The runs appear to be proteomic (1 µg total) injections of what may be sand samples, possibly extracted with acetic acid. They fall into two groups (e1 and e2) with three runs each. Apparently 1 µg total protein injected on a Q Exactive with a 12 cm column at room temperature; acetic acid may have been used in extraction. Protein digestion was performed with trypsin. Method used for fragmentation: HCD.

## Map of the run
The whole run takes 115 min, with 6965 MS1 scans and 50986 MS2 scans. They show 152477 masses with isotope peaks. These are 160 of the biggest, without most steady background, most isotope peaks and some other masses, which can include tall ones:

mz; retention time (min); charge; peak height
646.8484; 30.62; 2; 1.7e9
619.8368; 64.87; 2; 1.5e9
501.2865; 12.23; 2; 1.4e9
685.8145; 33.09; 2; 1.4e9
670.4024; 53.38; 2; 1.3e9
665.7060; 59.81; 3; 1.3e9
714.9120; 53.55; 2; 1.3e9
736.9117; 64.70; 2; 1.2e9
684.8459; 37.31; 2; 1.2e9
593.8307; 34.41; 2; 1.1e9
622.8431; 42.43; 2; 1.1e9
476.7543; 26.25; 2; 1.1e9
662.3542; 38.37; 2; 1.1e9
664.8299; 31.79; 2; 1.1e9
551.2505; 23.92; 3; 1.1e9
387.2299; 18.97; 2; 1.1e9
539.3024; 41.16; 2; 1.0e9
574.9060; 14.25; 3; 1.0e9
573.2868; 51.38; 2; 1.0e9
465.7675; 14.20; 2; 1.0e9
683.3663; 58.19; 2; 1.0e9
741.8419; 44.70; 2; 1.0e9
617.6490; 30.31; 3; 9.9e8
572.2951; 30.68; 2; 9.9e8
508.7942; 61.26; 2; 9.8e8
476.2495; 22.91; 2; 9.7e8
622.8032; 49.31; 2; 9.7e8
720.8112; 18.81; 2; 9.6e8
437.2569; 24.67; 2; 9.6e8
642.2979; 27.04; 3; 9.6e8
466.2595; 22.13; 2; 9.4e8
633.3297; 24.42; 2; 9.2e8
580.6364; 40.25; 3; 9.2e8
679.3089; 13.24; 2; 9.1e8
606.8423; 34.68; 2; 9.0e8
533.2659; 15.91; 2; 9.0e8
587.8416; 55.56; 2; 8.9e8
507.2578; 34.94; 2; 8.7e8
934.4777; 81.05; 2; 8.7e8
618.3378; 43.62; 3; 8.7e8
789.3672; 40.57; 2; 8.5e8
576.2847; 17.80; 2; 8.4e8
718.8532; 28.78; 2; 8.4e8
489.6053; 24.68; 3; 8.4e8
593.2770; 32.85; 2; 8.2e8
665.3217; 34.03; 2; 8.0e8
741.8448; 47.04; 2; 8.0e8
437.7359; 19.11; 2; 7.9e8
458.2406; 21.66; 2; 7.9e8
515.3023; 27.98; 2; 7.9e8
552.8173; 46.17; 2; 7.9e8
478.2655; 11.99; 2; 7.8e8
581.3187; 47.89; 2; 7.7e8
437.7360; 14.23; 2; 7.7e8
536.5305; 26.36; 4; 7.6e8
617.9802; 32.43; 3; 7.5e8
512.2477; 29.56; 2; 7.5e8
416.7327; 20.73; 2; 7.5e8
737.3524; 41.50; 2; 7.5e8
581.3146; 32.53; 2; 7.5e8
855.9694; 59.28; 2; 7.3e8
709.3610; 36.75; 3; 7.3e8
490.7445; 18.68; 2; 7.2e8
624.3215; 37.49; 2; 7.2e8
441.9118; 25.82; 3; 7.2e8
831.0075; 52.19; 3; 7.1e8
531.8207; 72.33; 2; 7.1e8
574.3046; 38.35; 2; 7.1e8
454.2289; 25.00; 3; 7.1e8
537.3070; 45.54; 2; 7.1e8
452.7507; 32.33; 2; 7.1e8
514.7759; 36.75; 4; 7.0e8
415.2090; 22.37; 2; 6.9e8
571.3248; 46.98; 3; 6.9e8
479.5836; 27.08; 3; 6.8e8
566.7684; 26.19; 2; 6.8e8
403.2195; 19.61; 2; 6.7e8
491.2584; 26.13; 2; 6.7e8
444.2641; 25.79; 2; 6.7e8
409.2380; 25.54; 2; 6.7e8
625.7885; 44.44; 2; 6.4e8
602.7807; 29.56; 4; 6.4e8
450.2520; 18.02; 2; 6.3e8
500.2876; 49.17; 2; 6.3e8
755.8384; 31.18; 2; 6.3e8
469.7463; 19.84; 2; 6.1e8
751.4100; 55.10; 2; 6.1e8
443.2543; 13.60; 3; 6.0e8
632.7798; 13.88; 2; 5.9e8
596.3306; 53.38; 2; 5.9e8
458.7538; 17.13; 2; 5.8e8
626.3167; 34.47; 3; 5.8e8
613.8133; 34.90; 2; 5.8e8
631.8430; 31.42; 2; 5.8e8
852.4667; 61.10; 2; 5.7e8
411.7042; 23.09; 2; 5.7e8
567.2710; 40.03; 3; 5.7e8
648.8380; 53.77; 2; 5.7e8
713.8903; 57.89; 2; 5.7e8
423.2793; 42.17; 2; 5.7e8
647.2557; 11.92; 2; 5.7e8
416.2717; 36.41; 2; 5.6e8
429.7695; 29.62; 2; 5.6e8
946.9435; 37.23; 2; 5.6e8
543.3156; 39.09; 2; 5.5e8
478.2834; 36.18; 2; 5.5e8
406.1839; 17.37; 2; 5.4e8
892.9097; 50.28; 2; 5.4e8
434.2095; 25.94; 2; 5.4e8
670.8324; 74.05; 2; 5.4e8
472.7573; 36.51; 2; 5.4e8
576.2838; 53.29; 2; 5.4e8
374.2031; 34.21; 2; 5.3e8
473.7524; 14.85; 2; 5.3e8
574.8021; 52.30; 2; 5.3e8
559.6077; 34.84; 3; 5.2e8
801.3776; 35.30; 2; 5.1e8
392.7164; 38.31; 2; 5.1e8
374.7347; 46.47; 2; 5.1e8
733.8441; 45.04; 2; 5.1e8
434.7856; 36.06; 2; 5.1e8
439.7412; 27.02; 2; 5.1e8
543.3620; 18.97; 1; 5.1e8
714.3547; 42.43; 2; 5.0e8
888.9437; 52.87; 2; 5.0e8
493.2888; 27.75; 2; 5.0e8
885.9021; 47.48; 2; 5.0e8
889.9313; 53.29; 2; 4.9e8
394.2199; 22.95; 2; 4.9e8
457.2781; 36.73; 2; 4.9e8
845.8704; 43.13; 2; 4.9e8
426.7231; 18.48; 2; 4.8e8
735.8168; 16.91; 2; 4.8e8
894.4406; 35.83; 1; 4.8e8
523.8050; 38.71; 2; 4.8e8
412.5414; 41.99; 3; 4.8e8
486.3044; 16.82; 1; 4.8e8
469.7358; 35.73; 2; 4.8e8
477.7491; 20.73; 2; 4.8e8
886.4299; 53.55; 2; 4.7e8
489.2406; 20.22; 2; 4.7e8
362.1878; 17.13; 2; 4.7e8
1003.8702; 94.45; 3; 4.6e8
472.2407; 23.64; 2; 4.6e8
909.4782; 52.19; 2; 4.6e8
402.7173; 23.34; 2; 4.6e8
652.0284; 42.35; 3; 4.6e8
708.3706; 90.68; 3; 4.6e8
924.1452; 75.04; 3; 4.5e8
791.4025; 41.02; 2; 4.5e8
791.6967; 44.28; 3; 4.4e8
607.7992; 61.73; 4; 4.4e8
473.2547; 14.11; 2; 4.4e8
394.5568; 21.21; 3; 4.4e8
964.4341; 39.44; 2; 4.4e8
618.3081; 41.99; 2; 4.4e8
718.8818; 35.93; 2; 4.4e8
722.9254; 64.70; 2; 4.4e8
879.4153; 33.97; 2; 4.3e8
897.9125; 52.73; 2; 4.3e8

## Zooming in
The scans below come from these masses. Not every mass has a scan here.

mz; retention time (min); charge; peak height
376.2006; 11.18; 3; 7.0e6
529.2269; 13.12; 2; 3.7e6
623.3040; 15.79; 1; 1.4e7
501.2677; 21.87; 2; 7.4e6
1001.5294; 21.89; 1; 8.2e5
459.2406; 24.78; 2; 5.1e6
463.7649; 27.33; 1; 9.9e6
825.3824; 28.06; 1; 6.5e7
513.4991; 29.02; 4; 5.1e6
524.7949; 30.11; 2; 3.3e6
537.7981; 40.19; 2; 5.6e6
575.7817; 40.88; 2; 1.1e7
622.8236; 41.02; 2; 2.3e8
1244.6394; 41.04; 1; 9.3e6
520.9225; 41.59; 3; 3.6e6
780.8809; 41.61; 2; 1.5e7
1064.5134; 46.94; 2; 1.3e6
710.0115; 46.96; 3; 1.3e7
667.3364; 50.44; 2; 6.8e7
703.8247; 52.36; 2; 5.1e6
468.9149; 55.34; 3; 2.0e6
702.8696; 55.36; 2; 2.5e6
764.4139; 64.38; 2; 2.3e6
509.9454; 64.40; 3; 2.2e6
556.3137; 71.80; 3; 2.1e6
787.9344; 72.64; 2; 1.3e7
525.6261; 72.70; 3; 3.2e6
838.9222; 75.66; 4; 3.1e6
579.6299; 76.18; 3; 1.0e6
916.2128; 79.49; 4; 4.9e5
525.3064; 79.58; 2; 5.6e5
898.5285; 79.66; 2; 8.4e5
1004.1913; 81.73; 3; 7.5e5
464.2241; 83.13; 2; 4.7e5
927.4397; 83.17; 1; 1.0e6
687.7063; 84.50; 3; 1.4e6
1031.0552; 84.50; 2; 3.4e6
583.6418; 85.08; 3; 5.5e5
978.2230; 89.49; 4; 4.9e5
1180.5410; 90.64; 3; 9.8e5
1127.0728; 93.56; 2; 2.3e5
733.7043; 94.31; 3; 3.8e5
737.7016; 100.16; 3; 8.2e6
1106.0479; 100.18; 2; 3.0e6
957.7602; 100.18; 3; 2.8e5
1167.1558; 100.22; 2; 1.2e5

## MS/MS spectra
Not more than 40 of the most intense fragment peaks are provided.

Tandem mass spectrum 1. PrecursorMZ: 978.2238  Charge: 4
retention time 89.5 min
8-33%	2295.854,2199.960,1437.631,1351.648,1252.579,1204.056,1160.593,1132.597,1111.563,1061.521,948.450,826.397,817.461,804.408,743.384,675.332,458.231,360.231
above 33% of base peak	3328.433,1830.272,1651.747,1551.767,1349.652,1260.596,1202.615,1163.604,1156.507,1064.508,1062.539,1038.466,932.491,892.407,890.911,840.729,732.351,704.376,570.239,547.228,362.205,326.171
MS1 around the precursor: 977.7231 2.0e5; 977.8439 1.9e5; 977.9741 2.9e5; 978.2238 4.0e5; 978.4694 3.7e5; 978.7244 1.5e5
Sequence: VIFWSAIDEVLDPIDEDAVETSNPSTSTHMFVTNK at M+2, fairly confident, 90%
Peak assignments: 326.171 [internal LDP]; 360.231 [b3]; 362.205 [y3]; 570.239 [internal PIDED]; 675.332 [y12++]; 704.376 [b6]; 732.351 [y13++]; 817.461 [b7]; 826.397 [y15++]; 840.729 [y23+++]; 890.911 [y16++]; 932.491 [b8]; 1061.521 [b9]; 1064.508 [y9]; 1132.597 [a10]; 1160.593 [b10]; 1252.579 [y11]; 1260.596 [y23++]; 1349.652 [y12]; 1651.747 [y15]

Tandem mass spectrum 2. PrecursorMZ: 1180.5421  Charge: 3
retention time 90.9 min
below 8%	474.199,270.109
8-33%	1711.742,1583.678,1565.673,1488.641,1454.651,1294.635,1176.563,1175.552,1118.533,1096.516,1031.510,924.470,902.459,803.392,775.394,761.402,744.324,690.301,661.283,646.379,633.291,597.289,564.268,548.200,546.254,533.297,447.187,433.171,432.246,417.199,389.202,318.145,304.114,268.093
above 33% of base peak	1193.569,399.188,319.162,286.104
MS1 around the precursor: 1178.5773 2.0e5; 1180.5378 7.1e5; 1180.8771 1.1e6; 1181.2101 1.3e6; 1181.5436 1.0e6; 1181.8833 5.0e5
Sequence: DTSLFPGYEVSGIVESFGAEC[+57.0215]TPGDYDLTIGDK, fairly confident, 90%
Peak assignments: 270.109 [internal PGD]; 286.104 [b3-H2O]; 304.114 [b3]; 318.145 [internal PGY]; 319.162 [y3]; 389.202 [a4]; 399.188 [b4-H2O]; 417.199 [b4]; 432.246 [y4]; 433.171 [internal PGDY]; 447.187 [internal PGYE]; 533.297 [y5]; 546.254 [b5-H2O]; 548.200 [internal PGDYD]; 564.268 [b5]; 597.289 [y11++]; 633.291 [internal PGYEVS]; 646.379 [y6]; 661.283 [internal PGDYDL]; 761.402 [y7]; 924.470 [y8]; 1096.516 [y10]; 1175.552 [y11-H2O]; 1176.563 [y11-H2O iso1]; 1193.569 [y11]; 1454.651 [y13]; 1565.673 [y14-H2O]; 1583.678 [y14]; 1711.742 [y16]

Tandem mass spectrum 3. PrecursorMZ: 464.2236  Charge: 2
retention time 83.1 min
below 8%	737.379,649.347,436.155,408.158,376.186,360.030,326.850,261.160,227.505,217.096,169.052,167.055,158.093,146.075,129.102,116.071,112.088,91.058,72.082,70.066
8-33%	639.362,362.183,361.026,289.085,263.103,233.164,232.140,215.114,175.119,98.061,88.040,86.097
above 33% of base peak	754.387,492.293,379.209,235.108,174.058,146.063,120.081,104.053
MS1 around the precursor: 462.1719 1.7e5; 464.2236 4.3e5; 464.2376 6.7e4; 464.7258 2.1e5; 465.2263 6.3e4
Sequence: [+42.0106]-MDFLFGR, confident, 99%
Peak assignments: 86.097 [L/I immonium]; 88.040 [D immonium]; 104.053 [M immonium]; 112.088 [R-NH3 immonium]; 120.081 [F immonium]; 146.063 [a1]; 158.093 [y1-NH3]; 174.058 [b1]; 175.119 [y1]; 215.114 [y2-NH3]; 232.140 [y2]; 233.164 [internal FL-CO]; 235.108 [internal DF-CO]; 261.160 [internal FL]; 263.103 [internal DF]; 289.085 [b2]; 362.183 [y3-NH3]; 376.186 [internal DFL]; 379.209 [y3]; 408.158 [a3]; 436.155 [b3]; 492.293 [y4]; 639.362 [y5]; 754.387 [y6]

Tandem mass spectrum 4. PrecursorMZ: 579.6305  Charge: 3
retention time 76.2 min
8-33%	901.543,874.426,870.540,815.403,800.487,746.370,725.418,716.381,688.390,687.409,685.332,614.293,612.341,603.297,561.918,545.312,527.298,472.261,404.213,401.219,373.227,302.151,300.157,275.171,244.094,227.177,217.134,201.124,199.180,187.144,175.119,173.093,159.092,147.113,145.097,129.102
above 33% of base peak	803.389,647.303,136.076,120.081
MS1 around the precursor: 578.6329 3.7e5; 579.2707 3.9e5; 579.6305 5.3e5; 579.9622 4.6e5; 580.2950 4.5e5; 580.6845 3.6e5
Sequence: PFGVAMLFAGVDQEGAK, confident, 99%
Peak assignments: 120.081 [F immonium]; 129.102 [y1-H2O]; 147.113 [y1]; 201.124 [y2-NH3]; 217.134 [a2]; 244.094 [internal DQ]; 275.171 [y3]; 302.151 [b3]; 373.227 [a4]; 401.219 [b4]; 404.213 [y4]; 472.261 [b5]; 603.297 [b6]; 647.303 [y6]; 688.390 [a7]; 716.381 [b7]; 746.370 [y7]; 803.389 [y8]; 874.426 [y9]

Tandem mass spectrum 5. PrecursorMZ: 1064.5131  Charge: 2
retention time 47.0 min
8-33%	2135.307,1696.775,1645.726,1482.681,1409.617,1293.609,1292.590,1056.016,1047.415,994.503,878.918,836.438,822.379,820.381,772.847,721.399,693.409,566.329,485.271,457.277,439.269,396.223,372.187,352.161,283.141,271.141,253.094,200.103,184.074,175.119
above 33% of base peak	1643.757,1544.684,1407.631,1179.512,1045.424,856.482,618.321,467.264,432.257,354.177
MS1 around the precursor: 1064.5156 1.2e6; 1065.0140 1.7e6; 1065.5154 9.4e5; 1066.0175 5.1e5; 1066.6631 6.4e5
Sequence: AAGATIVHDITEESDADGSIR, confident, 99%
Peak assignments: 175.119 [y1]; 200.103 [b3]; 253.094 [internal HD]; 271.141 [b4]; 352.161 [internal VHD]; 354.177 [b5-H2O]; 372.187 [b5]; 432.257 [y4]; 457.277 [a6]; 467.264 [b6-H2O]; 485.271 [b6]; 566.329 [b7-H2O]; 618.321 [y6]; 693.409 [a8]; 721.399 [b8]; 772.847 [y14++]; 820.381 [y8]; 822.379 [y15++]; 836.438 [b9]; 878.918 [y16++]; 1179.512 [y11]; 1292.590 [y12]; 1407.631 [y13]; 1544.684 [y14]; 1643.757 [y15]; 1696.775 [b17]

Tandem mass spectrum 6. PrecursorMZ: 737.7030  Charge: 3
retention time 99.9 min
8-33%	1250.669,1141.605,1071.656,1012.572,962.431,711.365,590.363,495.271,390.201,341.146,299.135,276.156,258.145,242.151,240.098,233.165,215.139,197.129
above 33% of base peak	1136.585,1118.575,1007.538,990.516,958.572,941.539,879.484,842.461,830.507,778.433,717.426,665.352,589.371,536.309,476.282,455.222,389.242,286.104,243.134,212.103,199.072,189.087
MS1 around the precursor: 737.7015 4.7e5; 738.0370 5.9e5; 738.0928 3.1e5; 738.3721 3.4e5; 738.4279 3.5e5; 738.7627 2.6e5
Sequence: DTSPNSGVGFLEQTLEFLEK, fairly confident, 90%
Peak assignments: 189.087 [a2]; 197.129 [internal TL-H2O]; 199.072 [b2-H2O]; 212.103 [internal PN]; 215.139 [internal TL]; 243.134 [internal LE]; 258.145 [y2-H2O]; 276.156 [y2]; 286.104 [b3-H2O]; 299.135 [internal SPN]; 389.242 [y3]; 390.201 [internal FLE]; 495.271 [y8-H2O++]; 536.309 [y4]; 665.352 [y5]; 778.433 [y6]; 879.484 [y7]; 962.431 [b10]; 990.516 [y8-NH3]; 1007.538 [y8]; 1118.575 [y9-H2O]; 1136.585 [y9]
Another precursor seems to contribute: KVDDLASLVAELQLQLSTLR, charge 3, m/z 738.09; its peaks: 476.282 [y4]; 589.371 [y5]; 717.426 [y6]; 830.507 [y7]; 842.461 [b8]; 941.539 [b9]; 958.572 [y8]; 1012.572 [b10]; 1071.656 [y9]; 1141.605 [b11]

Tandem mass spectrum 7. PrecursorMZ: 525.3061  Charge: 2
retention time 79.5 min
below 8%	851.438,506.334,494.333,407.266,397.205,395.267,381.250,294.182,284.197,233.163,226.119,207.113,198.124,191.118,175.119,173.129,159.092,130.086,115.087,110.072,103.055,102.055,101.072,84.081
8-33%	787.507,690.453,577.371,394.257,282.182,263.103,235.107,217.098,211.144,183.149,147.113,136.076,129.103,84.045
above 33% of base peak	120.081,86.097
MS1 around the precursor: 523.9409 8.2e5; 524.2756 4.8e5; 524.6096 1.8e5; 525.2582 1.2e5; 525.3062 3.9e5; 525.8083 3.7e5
Sequence: FDPLAVLFK, confident, 99%
Peak assignments: 84.081 [K-NH3 immonium]; 86.097 [L/I immonium]; 120.081 [F immonium]; 129.103 [y1-H2O]; 130.086 [y1-NH3]; 147.113 [y1]; 183.149 [internal PL-CO]; 211.144 [internal PL]; 235.107 [a2]; 263.103 [b2]; 282.182 [internal PLA]; 284.197 [internal LAV]; 294.182 [y2]; 381.250 [internal PLAV]; 394.257 [y7++]; 397.205 [internal DPLA]; 407.266 [y3]; 494.333 [internal PLAVL]; 506.334 [y4]; 577.371 [y5]; 690.453 [y6]; 787.507 [y7]

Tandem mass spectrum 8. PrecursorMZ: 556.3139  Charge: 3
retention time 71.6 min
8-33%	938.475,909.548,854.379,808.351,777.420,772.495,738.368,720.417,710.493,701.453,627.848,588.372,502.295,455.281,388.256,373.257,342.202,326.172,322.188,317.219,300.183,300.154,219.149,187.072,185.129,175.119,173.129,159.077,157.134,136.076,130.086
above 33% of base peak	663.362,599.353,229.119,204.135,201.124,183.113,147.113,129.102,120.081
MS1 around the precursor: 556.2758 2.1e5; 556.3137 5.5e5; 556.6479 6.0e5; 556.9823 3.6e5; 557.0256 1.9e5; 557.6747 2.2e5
Sequence: IDLAVDMHALSIAIGK, confident, 99%
Peak assignments: 129.102 [y1-H2O]; 130.086 [y1-NH3]; 147.113 [y1]; 157.134 [internal LA-CO]; 185.129 [internal LA]; 201.124 [a2]; 204.135 [y2]; 229.119 [b2]; 300.154 [internal DLA]; 317.219 [y3]; 322.188 [internal HAL]; 342.202 [b3]; 388.256 [y4]; 455.281 [y9++]; 588.372 [y6]; 627.848 [y12++]; 663.362 [y13++]; 701.453 [y7]; 772.495 [y8]; 777.420 [y15++]; 909.548 [y9]

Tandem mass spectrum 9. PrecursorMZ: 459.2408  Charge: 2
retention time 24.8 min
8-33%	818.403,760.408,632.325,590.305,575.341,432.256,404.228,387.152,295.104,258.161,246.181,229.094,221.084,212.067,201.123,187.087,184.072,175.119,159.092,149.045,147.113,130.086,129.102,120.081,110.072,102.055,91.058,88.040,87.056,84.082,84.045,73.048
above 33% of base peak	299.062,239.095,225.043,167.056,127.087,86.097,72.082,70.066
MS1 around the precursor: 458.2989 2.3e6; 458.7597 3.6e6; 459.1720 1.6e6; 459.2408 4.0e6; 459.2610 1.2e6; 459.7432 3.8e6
Sequence: VWDAAEVK, leaning, 75%
Peak assignments: 72.082 [V immonium]; 84.045 [E-H2O immonium]; 84.082 [K-NH3 immonium]; 88.040 [D immonium]; 102.055 [E immonium]; 129.102 [y1-H2O]; 130.086 [y1-NH3]; 147.113 [y1]; 159.092 [W immonium]; 246.181 [y2]; 258.161 [a2]; 387.152 [internal DAAE]; 632.325 [y6]; 818.403 [y7]

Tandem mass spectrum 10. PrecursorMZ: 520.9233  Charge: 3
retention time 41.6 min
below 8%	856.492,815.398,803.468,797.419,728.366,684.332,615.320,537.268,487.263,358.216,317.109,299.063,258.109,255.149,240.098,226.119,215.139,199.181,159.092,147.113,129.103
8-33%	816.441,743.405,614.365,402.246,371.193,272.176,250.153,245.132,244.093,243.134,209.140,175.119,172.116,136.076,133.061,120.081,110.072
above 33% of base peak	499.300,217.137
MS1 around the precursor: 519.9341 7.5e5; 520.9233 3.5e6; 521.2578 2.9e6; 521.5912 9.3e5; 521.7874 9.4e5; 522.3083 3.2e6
Sequence: MILEQMSNDPGAVR, confident, 99%
Peak assignments: 175.119 [y1]; 215.139 [internal LE-CO]; 217.137 [a2]; 226.119 [internal PGA]; 240.098 [internal EQ-H2O]; 243.134 [internal LE]; 245.132 [b2]; 250.153 [y5++]; 258.109 [internal EQ]; 317.109 [internal SND]; 358.216 [b3]; 371.193 [internal LEQ]; 402.246 [y4]; 487.263 [b4]; 499.300 [y5]; 615.320 [b5]; 728.366 [y7]; 815.398 [y8]

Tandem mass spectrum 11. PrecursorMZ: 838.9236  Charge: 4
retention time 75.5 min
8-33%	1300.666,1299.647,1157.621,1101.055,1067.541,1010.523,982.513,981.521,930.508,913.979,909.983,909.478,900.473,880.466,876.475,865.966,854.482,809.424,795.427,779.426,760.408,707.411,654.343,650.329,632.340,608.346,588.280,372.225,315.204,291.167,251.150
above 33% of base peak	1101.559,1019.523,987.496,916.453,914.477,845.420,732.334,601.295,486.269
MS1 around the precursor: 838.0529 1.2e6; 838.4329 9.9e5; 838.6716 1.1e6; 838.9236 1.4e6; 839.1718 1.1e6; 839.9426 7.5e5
Sequence: NPHLFTVATLTGHEVLSYGYYAAIMDNGPAK at M+2, confident, 99%
Peak assignments: 251.150 [internal HL]; 315.204 [y3]; 372.225 [y4]; 486.269 [y5]; 601.295 [y6]; 732.334 [y7]; 809.424 [b7]; 845.420 [y8]; 865.966 [b16++]; 880.466 [b8]; 900.473 [b17-H2O++]; 909.478 [b17++]; 909.983 [b17++ iso1]; 916.453 [y9]; 981.521 [b9]; 982.513 [b18-NH3++]; 987.496 [y10]; 1010.523 [b19-H2O++]; 1019.523 [b19++]; 1101.055 [b20++]; 1101.559 [b20++ iso1]

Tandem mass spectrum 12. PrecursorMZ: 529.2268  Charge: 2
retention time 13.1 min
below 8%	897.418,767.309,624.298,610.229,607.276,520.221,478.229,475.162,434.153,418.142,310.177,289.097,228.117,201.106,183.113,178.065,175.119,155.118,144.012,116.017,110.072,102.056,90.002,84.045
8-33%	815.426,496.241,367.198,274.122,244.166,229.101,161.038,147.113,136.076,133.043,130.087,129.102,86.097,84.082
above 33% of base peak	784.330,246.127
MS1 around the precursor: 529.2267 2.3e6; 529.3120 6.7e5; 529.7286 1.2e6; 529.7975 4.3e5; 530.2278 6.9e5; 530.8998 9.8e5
Sequence: C[+57.0215]IC[+57.0215]QEGYK, confident, 99%
Peak assignments: 84.045 [E-H2O immonium]; 84.082 [K-NH3 immonium]; 86.097 [L/I immonium]; 102.056 [E immonium]; 129.102 [y1-H2O]; 130.087 [y1-NH3]; 133.043 [a1]; 136.076 [Y immonium]; 147.113 [y1]; 246.127 [a2]; 274.122 [b2]; 289.097 [internal C[+57.0215]Q]; 310.177 [y2]; 367.198 [y3]; 418.142 [internal C[+57.0215]QE]; 434.153 [b3]; 475.162 [internal C[+57.0215]QEG]; 478.229 [y4-H2O]; 496.241 [y4]; 520.221 [p-H2O++]; 607.276 [y5-NH3]; 624.298 [y5]; 767.309 [y6-NH3]; 784.330 [y6]; 897.418 [y7]

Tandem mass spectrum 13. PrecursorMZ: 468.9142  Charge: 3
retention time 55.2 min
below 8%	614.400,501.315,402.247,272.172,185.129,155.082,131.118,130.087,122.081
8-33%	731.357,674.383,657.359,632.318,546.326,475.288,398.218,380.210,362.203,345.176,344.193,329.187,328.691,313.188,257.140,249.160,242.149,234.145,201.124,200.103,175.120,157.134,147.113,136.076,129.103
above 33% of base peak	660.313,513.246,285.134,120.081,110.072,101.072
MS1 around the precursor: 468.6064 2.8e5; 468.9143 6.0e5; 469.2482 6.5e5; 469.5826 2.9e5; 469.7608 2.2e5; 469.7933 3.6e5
Sequence: HFLDFAQALQSK, confident, 99%
Peak assignments: 101.072 [Q immonium]; 110.072 [H immonium]; 120.081 [F immonium]; 129.103 [y1-H2O]; 130.087 [y1-NH3]; 147.113 [y1]; 157.134 [internal AL-CO]; 185.129 [internal AL]; 200.103 [internal AQ]; 234.145 [y2]; 242.149 [internal LQ]; 257.140 [a2]; 285.134 [b2]; 313.188 [internal QAL]; 328.691 [y6-H2O++]; 344.193 [y3-H2O]; 345.176 [y3-NH3]; 362.203 [y3]; 380.210 [b3-H2O]; 398.218 [b3]; 475.288 [y4]; 513.246 [b4]; 546.326 [y5]; 632.318 [a5]; 657.359 [y6-NH3]; 660.313 [b5]; 674.383 [y6]; 731.357 [b6]

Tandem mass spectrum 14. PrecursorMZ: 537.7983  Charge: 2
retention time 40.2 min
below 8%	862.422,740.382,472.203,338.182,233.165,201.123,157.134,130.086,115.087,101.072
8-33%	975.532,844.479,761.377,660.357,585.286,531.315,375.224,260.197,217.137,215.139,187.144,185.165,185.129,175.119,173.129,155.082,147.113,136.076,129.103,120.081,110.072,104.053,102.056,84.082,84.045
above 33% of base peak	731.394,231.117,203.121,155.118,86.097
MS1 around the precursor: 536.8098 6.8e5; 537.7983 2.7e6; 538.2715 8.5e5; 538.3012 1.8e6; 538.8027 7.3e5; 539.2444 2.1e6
Sequence: VMIAEGVDIK, confident, 99%
Peak assignments: 84.045 [E-H2O immonium]; 84.082 [K-NH3 immonium]; 86.097 [L/I immonium]; 102.056 [E immonium]; 104.053 [M immonium]; 129.103 [y1-H2O]; 130.086 [y1-NH3]; 147.113 [y1]; 157.134 [internal IA-CO]; 185.129 [internal IA]; 203.121 [a2]; 231.117 [b2]; 260.197 [y2]; 375.224 [y3]; 531.315 [y5]; 660.357 [y6]; 731.394 [y7]; 844.479 [y8]

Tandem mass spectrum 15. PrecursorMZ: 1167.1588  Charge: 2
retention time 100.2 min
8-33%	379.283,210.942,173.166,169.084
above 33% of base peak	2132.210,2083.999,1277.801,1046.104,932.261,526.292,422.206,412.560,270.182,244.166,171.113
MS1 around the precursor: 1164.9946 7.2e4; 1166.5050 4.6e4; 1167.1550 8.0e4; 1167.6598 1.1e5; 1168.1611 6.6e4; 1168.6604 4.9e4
Sequence: VAVVPITDVIETFNTLYTLPK, tentative, 60%
Peak assignments: 171.113 [b2]; 244.166 [y2]; 270.182 [b3]

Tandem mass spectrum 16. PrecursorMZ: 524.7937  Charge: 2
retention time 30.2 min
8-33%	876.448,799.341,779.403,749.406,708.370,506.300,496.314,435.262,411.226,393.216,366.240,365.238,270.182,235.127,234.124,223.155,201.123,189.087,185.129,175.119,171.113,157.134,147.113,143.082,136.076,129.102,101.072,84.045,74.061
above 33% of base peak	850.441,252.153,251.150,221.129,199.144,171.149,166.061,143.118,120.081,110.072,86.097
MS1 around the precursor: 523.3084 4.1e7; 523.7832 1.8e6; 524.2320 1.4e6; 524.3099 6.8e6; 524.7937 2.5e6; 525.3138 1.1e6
Sequence: VVAASAFVER, leaning, 70%
Peak assignments: 84.045 [E-H2O immonium]; 120.081 [F immonium]; 171.149 [a2]; 175.119 [y1]; 199.144 [b2]; 270.182 [b3]; 708.370 [y6]; 779.403 [y7]; 850.441 [y8]

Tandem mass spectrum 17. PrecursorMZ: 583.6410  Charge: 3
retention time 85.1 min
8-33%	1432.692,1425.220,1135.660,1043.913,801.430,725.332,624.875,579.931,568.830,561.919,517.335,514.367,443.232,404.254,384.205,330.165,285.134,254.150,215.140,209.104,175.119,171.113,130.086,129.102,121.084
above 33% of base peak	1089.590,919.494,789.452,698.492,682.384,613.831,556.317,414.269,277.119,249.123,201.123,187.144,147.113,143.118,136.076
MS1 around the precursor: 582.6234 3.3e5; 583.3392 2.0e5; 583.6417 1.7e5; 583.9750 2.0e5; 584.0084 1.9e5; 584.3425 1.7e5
Sequence: FEVFHAVC[+57.0215]ELLSGIK, confident, 99%
Peak assignments: 129.102 [y1-H2O]; 130.086 [y1-NH3]; 147.113 [y1]; 249.123 [a2]; 277.119 [b2]; 384.205 [internal VFH]; 404.254 [y4]; 517.335 [y5]; 613.831 [y11++]; 801.430 [y14++]; 919.494 [y8]; 1089.590 [y10]; 1432.692 [b12]

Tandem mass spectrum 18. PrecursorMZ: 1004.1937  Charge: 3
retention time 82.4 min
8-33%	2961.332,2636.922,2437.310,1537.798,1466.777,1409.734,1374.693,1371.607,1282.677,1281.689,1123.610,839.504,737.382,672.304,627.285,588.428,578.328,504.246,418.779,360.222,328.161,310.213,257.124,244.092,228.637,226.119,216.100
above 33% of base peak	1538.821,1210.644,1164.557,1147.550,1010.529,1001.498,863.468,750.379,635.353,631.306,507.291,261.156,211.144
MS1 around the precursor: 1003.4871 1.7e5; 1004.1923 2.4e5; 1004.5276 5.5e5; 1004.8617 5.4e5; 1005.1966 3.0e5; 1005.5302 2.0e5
Sequence: LVANSVNTSDYPLVAGQASIFLDGAFVNK, confident, 99%
Peak assignments: 211.144 [internal PL]; 216.100 [internal NT]; 244.092 [internal DGA]; 257.124 [internal AGQ]; 261.156 [y2]; 310.213 [internal PLV]; 328.161 [internal AGQA]; 360.222 [y3]; 507.291 [y4]; 578.328 [y5]; 635.353 [y6]; 750.379 [y7]; 863.468 [y8]; 1001.498 [b10]; 1010.529 [y9]; 1123.610 [y10]; 1164.557 [b11]; 1210.644 [y11]; 1281.689 [y12]; 1374.693 [b13]; 1409.734 [y13]; 1466.777 [y14]; 1537.798 [y15]

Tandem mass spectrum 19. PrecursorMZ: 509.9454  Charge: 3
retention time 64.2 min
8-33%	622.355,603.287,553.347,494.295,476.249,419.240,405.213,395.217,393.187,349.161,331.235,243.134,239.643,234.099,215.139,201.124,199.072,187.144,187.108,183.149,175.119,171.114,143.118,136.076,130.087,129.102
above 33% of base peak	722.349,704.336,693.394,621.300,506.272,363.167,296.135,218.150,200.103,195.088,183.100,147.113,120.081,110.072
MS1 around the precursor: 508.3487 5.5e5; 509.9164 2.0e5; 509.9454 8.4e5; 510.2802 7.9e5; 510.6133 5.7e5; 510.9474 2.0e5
Sequence: HGTPIDTLAQYLAK, confident, 99%
Peak assignments: 110.072 [H immonium]; 129.102 [y1-H2O]; 130.087 [y1-NH3]; 136.076 [Y immonium]; 147.113 [y1]; 187.144 [internal TL-CO]; 195.088 [b2]; 200.103 [internal AQ]; 201.124 [y2-NH3]; 215.139 [internal TL]; 218.150 [y2]; 296.135 [b3]; 331.235 [y3]; 363.167 [internal AQY]; 393.187 [b4]; 405.213 [internal QYL]; 476.249 [internal LAQY]; 494.295 [y4]; 506.272 [b5]; 603.287 [b6-H2O]; 621.300 [b6]; 622.355 [y5]; 693.394 [y6]; 704.336 [b7-H2O]; 722.349 [b7]

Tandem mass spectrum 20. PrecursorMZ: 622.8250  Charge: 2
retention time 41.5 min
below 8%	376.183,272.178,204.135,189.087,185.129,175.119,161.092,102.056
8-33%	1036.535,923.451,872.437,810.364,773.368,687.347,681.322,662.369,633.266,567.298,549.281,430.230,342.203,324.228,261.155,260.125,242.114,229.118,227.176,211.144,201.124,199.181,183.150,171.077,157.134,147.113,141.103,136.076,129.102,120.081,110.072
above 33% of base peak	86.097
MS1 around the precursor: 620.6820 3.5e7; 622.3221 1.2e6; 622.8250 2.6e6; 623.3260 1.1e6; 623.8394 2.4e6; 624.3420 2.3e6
Sequence: TSALVDLDPEGK, confident, 99%
Peak assignments: 86.097 [L/I immonium]; 102.056 [E immonium]; 129.102 [y1-H2O]; 147.113 [y1]; 161.092 [a2]; 171.077 [b2-H2O]; 189.087 [b2]; 204.135 [y2]; 242.114 [b3-H2O]; 260.125 [b3]; 430.230 [y4]; 773.368 [y7]; 872.437 [y8]

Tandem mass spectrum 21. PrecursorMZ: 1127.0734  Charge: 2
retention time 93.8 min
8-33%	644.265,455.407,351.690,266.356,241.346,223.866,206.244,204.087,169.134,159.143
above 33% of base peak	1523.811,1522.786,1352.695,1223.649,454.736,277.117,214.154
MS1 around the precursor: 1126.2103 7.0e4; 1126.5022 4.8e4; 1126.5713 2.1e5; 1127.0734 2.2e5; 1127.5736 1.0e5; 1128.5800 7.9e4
Sequence: QIMDELGIEGATFSDMLLLR at M+1, tentative, 60%
Peak assignments: 214.154 [a2]; 1223.649 [y11]; 1352.695 [y12]; 1522.786 [y14]

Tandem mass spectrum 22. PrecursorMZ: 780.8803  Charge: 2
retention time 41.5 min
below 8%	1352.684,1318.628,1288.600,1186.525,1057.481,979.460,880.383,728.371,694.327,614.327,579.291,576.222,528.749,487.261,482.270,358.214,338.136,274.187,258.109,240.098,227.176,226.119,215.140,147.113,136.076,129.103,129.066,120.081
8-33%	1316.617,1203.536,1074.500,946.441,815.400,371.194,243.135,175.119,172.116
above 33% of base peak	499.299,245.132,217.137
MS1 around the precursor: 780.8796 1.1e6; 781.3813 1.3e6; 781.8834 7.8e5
The same neutral mass as scan 10, in a different charge state and at about the same time. The peaks in common include that scan's b2, b3, b4, y1, y5, y7 and y8.
Sequence: MILEQMSNDPGAVR, confident, 99%
Peak assignments: 129.066 [internal GA]; 175.119 [y1]; 215.140 [internal LE-CO]; 217.137 [a2]; 226.119 [internal PGA]; 227.176 [internal IL]; 240.098 [internal EQ-H2O]; 243.135 [internal LE]; 245.132 [b2]; 258.109 [internal EQ]; 274.187 [y2]; 358.214 [b3]; 371.194 [internal LEQ]; 482.270 [y5-NH3]; 487.261 [b4]; 499.299 [y5]; 528.749 [y10-H2O++]; 614.327 [y6]; 728.371 [y7]; 815.400 [y8]; 946.441 [y9]; 1057.481 [y10-NH3]; 1074.500 [y10]; 1186.525 [y11-NH3]; 1203.536 [y11]; 1316.617 [y12]

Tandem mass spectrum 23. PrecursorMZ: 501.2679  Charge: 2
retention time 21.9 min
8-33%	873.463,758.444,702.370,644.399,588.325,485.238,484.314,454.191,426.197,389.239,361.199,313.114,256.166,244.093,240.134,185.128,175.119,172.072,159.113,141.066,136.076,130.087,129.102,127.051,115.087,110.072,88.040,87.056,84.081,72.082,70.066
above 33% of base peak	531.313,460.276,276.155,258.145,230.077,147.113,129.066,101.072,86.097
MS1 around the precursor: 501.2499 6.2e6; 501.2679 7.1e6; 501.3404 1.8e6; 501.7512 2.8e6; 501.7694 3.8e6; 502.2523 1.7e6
Sequence: GADNIAAIEK, confident, 99%
Peak assignments: 84.081 [K-NH3 immonium]; 86.097 [L/I immonium]; 87.056 [N immonium]; 88.040 [D immonium]; 101.072 [a2]; 129.066 [b2]; 129.102 [y1-H2O]; 130.087 [y1-NH3]; 147.113 [y1]; 185.128 [internal IA]; 230.077 [internal DN]; 244.093 [b3]; 256.166 [internal IAA]; 258.145 [y2-H2O]; 276.155 [y2]; 389.239 [y3]; 454.191 [b5-NH3]; 460.276 [y4]; 531.313 [y5]; 644.399 [y6]; 758.444 [y7]; 873.463 [y8]

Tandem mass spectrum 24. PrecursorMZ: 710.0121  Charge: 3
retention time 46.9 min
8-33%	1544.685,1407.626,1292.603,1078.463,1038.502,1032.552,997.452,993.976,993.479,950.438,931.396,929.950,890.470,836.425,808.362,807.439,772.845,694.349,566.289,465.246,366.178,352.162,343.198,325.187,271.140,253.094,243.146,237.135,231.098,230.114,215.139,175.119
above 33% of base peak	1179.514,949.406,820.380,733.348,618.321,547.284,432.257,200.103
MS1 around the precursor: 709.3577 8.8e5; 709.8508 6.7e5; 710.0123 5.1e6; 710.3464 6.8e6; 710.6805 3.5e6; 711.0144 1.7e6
Same neutral mass as scan 5, in a different charge state and at about the same time. Shared peaks include that scan's y4, y6, y8, y11, y12, y13, y14 and y14++.
Sequence: AAGATIVHDITEESDADGSIR, confident, 99%
Peak assignments: 175.119 [y1]; 200.103 [b3]; 215.139 [internal TI]; 230.114 [internal GAT]; 231.098 [internal TE]; 237.135 [internal VH]; 243.146 [a4]; 253.094 [internal HD]; 271.140 [b4]; 343.198 [internal GATI]; 352.162 [internal VHD]; 366.178 [internal HDI]; 432.257 [y4]; 465.246 [internal IVHD]; 547.284 [y5]; 618.321 [y6]; 733.348 [y7]; 772.845 [y14++]; 820.380 [y8]; 836.425 [b9]; 993.479 [y19++]; 993.976 [y19++ iso1]; 1032.552 [b11-H2O]; 1078.463 [y10]; 1179.514 [y11]; 1292.603 [y12]; 1407.626 [y13]; 1544.685 [y14]

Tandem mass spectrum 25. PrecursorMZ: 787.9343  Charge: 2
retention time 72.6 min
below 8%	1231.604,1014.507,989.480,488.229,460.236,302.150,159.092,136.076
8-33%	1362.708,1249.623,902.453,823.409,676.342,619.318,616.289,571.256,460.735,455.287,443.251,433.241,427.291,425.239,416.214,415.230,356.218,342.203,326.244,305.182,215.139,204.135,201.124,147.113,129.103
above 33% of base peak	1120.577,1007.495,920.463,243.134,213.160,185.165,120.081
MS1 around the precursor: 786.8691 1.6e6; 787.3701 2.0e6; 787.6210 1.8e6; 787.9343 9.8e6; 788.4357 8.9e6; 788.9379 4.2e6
Sequence: LVLELSPFGWQTGK, confident, 99%
Peak assignments: 120.081 [F immonium]; 129.103 [y1-H2O]; 147.113 [y1]; 159.092 [W immonium]; 185.165 [a2]; 201.124 [internal LS]; 204.135 [y2]; 213.160 [b2]; 215.139 [internal LE-CO]; 243.134 [internal LE]; 302.150 [internal PFG]; 305.182 [y3]; 326.244 [b3]; 342.203 [internal VLE]; 356.218 [internal LEL]; 415.230 [y4-H2O]; 416.214 [y4-NH3]; 427.291 [a4]; 433.241 [y4]; 443.251 [internal LELS]; 455.287 [b4]; 460.735 [y8++]; 488.229 [internal PFGW]; 616.289 [internal PFGWQ]; 619.318 [y5]; 676.342 [y6]; 823.409 [y7]; 902.453 [y8-H2O]; 920.463 [y8]; 989.480 [y9-H2O]; 1007.495 [y9]; 1120.577 [y10]; 1231.604 [y11-H2O]; 1249.623 [y11]; 1362.708 [y12]

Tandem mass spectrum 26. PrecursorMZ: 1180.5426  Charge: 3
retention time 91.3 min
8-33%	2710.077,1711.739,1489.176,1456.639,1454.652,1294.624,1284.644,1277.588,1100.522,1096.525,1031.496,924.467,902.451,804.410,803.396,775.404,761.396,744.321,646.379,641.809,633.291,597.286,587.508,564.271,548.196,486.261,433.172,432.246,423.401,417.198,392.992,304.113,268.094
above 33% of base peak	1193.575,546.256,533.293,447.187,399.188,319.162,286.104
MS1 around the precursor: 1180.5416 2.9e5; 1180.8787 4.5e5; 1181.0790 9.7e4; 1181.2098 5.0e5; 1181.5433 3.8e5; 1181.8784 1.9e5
Same precursor as scan 2 and at about the same time. The peaks in common include scan 2's y6, y7, y8, y10, y11, y11++, y13 and y16.
Sequence: DTSLFPGYEVSGIVESFGAEC[+57.0215]TPGDYDLTIGDK, fairly confident, 90%
Peak assignments: 286.104 [b3-H2O]; 304.113 [b3]; 319.162 [y3]; 399.188 [b4-H2O]; 417.198 [b4]; 432.246 [y4]; 433.172 [internal PGDY]; 447.187 [internal PGYE]; 533.293 [y5]; 546.256 [b5-H2O]; 548.196 [internal PGDYD]; 564.271 [b5]; 597.286 [y11++]; 633.291 [internal PGYEVS]; 646.379 [y6]; 761.396 [y7]; 924.467 [y8]; 1096.525 [y10]; 1193.575 [y11]; 1277.588 [y12-NH3]; 1294.624 [y12]; 1454.652 [y13]; 1711.739 [y16]

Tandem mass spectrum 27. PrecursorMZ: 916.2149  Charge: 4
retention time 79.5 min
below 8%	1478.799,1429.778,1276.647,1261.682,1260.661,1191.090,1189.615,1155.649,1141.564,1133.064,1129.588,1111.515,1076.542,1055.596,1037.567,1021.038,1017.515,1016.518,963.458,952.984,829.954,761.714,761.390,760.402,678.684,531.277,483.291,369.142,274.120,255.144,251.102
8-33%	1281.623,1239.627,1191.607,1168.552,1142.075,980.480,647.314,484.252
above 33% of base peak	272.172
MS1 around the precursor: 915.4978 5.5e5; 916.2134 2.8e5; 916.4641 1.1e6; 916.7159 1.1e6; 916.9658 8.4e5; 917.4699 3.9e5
Sequence: SYPIVGHGLITKPDPEGFMNQVIGMGYLYPDPR, fairly confident, 90%
Peak assignments: 251.102 [b2]; 255.144 [y2-NH3]; 272.172 [y2]; 484.252 [y4]; 647.314 [y5]; 760.402 [y6]; 761.390 [b21+++]; 963.458 [y8-NH3]; 980.480 [y8]; 1037.567 [b10]; 1111.515 [y9]; 1133.064 [b21-NH3++]; 1141.564 [b21++]; 1168.552 [y10]; 1191.090 [b22++]; 1281.623 [y11]; 1478.799 [b14]

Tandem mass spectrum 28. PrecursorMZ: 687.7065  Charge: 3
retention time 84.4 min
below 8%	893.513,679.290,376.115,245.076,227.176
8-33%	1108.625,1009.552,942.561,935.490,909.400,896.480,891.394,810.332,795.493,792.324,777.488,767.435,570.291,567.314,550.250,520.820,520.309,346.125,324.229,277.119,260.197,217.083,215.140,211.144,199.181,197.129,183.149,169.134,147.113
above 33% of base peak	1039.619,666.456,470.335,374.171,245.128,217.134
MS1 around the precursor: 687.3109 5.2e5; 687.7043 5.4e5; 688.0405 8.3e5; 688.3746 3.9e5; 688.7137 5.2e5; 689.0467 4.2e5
Sequence: YGLTDEMVLPFEPVPIIK, confident, 99%
Peak assignments: 147.113 [y1]; 169.134 [internal PV-CO]; 183.149 [internal LP-CO]; 197.129 [internal PV]; 199.181 [internal II-CO]; 211.144 [internal LP]; 215.140 [internal LT]; 217.083 [internal TD]; 217.134 [internal PF-CO]; 227.176 [internal II]; 245.076 [internal DE]; 245.128 [internal PF]; 260.197 [y2]; 277.119 [internal FE]; 324.229 [internal PII]; 346.125 [internal TDE]; 374.171 [internal PFE]; 376.115 [internal DEM]; 470.335 [y4]; 520.309 [y9++]; 550.250 [b5]; 570.291 [internal PFEPV]; 666.456 [y6]; 679.290 [b6]; 777.488 [y7-H2O]; 792.324 [b7-H2O]; 795.493 [y7]; 810.332 [b7]; 891.394 [b8-H2O]; 909.400 [b8]; 942.561 [y8]; 1039.619 [y9]

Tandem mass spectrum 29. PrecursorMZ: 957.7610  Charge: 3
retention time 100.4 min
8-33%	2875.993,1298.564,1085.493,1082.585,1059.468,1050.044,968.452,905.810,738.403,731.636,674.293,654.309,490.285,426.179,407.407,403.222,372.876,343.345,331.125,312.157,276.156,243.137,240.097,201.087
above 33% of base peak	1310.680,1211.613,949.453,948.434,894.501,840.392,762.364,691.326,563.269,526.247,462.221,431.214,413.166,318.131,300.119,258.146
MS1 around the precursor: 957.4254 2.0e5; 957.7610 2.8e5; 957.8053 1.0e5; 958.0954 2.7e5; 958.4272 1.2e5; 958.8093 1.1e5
Sequence: not identified

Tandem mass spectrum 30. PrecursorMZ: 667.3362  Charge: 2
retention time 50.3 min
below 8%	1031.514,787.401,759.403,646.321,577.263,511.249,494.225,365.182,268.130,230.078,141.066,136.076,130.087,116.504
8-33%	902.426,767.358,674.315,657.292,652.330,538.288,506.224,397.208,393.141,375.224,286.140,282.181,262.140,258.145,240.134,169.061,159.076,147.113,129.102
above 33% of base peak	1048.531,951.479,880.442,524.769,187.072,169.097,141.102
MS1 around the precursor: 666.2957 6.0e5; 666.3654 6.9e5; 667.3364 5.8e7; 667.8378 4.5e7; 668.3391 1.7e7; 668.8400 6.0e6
Sequence: EGVPALDNYLDK, confident, 99%
Peak assignments: 129.102 [y1-H2O]; 130.087 [y1-NH3]; 136.076 [Y immonium]; 141.102 [internal PA-CO]; 147.113 [y1]; 159.076 [a2]; 169.061 [b2-H2O]; 169.097 [internal PA]; 187.072 [b2]; 230.078 [internal DN]; 258.145 [a3]; 262.140 [y2]; 268.130 [b3-H2O]; 282.181 [internal PAL]; 286.140 [b3]; 365.182 [b4-H2O]; 375.224 [y3]; 393.141 [internal DNY]; 397.208 [internal PALD]; 506.224 [internal LDNY]; 511.249 [internal PALDN]; 524.769 [y9++]; 538.288 [y4]; 652.330 [y5]; 674.315 [internal PALDNY]; 767.358 [y6]; 880.442 [y7]; 951.479 [y8]; 1031.514 [y9-NH3]; 1048.531 [y9]

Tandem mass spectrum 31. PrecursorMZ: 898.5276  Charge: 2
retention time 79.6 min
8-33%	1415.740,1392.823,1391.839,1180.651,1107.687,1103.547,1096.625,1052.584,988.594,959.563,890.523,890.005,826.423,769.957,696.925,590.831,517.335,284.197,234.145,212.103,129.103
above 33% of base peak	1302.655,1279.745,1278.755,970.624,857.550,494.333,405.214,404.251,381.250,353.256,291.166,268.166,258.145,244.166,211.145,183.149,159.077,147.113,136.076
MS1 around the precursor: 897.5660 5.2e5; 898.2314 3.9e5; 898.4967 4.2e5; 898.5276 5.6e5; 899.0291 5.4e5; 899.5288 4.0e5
Sequence: SAVFLGNHIIQVLLGSK, confident, 99%
Peak assignments: 129.103 [y1-H2O]; 147.113 [y1]; 159.077 [b2]; 234.145 [y2]; 258.145 [b3]; 284.197 [internal LLG]; 291.166 [y3]; 404.251 [y4]; 405.214 [b4]; 517.335 [y5]; 590.831 [b11++]; 769.957 [y14++]; 826.423 [b8]; 857.550 [y8]; 890.005 [p-NH3++]; 970.624 [y9]; 1052.584 [b10]; 1107.687 [y10]; 1180.651 [b11]; 1278.755 [y12]; 1391.839 [y13]

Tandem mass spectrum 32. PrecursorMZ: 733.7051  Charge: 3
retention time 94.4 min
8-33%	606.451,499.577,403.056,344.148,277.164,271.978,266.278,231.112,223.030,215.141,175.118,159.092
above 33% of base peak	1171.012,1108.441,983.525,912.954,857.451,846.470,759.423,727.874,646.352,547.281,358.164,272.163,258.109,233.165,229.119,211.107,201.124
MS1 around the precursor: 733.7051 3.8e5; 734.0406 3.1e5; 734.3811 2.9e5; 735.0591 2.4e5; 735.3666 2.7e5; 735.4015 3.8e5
Sequence: [+42.0106]-SVEQFINDQLHSIVGISDR, confident, 99%
Peak assignments: 175.118 [y1]; 201.124 [a2]; 211.107 [b2-H2O]; 229.119 [b2]; 258.109 [internal EQ]; 358.164 [b3]; 547.281 [y5]; 646.352 [y6]; 759.423 [y7]; 846.470 [y8]; 857.451 [y15++]; 912.954 [y16-NH3++]; 983.525 [y9]

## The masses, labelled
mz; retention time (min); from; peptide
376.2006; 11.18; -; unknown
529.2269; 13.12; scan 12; C[+57.0215]IC[+57.0215]QEGYK
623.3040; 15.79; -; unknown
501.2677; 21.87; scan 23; GADNIAAIEK
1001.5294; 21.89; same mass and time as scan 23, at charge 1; GADNIAAIEK
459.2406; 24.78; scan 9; VWDAAEVK (uncertain)
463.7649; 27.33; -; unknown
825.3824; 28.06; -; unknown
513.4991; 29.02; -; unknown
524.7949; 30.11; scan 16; VVAASAFVER (uncertain)
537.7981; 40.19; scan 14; VMIAEGVDIK
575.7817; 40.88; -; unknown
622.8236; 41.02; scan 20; TSALVDLDPEGK
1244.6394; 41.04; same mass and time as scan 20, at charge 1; TSALVDLDPEGK
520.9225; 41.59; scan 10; MILEQMSNDPGAVR
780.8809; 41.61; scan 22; MILEQMSNDPGAVR
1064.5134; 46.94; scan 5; AAGATIVHDITEESDADGSIR
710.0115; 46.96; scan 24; AAGATIVHDITEESDADGSIR
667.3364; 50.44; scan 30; EGVPALDNYLDK
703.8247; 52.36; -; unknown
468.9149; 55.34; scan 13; HFLDFAQALQSK
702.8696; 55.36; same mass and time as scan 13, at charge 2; HFLDFAQALQSK
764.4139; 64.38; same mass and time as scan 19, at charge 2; HGTPIDTLAQYLAK
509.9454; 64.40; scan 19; HGTPIDTLAQYLAK
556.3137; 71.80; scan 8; IDLAVDMHALSIAIGK
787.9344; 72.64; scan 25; LVLELSPFGWQTGK
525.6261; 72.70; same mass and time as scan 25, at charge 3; LVLELSPFGWQTGK
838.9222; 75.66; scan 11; NPHLFTVATLTGHEVLSYGYYAAIMDNGPAK at M+2
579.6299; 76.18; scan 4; PFGVAMLFAGVDQEGAK
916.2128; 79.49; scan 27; SYPIVGHGLITKPDPEGFMNQVIGMGYLYPDPR
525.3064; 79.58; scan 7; FDPLAVLFK
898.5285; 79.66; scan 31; SAVFLGNHIIQVLLGSK
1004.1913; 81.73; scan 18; LVANSVNTSDYPLVAGQASIFLDGAFVNK
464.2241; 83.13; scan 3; [+42.0106]-MDFLFGR
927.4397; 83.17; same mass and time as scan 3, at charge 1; [+42.0106]-MDFLFGR
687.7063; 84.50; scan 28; YGLTDEMVLPFEPVPIIK
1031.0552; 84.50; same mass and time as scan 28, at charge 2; YGLTDEMVLPFEPVPIIK
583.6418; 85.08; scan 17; FEVFHAVC[+57.0215]ELLSGIK
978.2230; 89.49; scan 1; VIFWSAIDEVLDPIDEDAVETSNPSTSTHMFVTNK at M+2
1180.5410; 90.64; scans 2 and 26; DTSLFPGYEVSGIVESFGAEC[+57.0215]TPGDYDLTIGDK
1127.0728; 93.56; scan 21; QIMDELGIEGATFSDMLLLR at M+1 (uncertain)
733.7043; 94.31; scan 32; [+42.0106]-SVEQFINDQLHSIVGISDR
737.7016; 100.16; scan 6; DTSPNSGVGFLEQTLEFLEK
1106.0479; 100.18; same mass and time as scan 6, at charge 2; DTSPNSGVGFLEQTLEFLEK
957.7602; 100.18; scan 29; unknown
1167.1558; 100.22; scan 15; VAVVPITDVIETFNTLYTLPK (uncertain)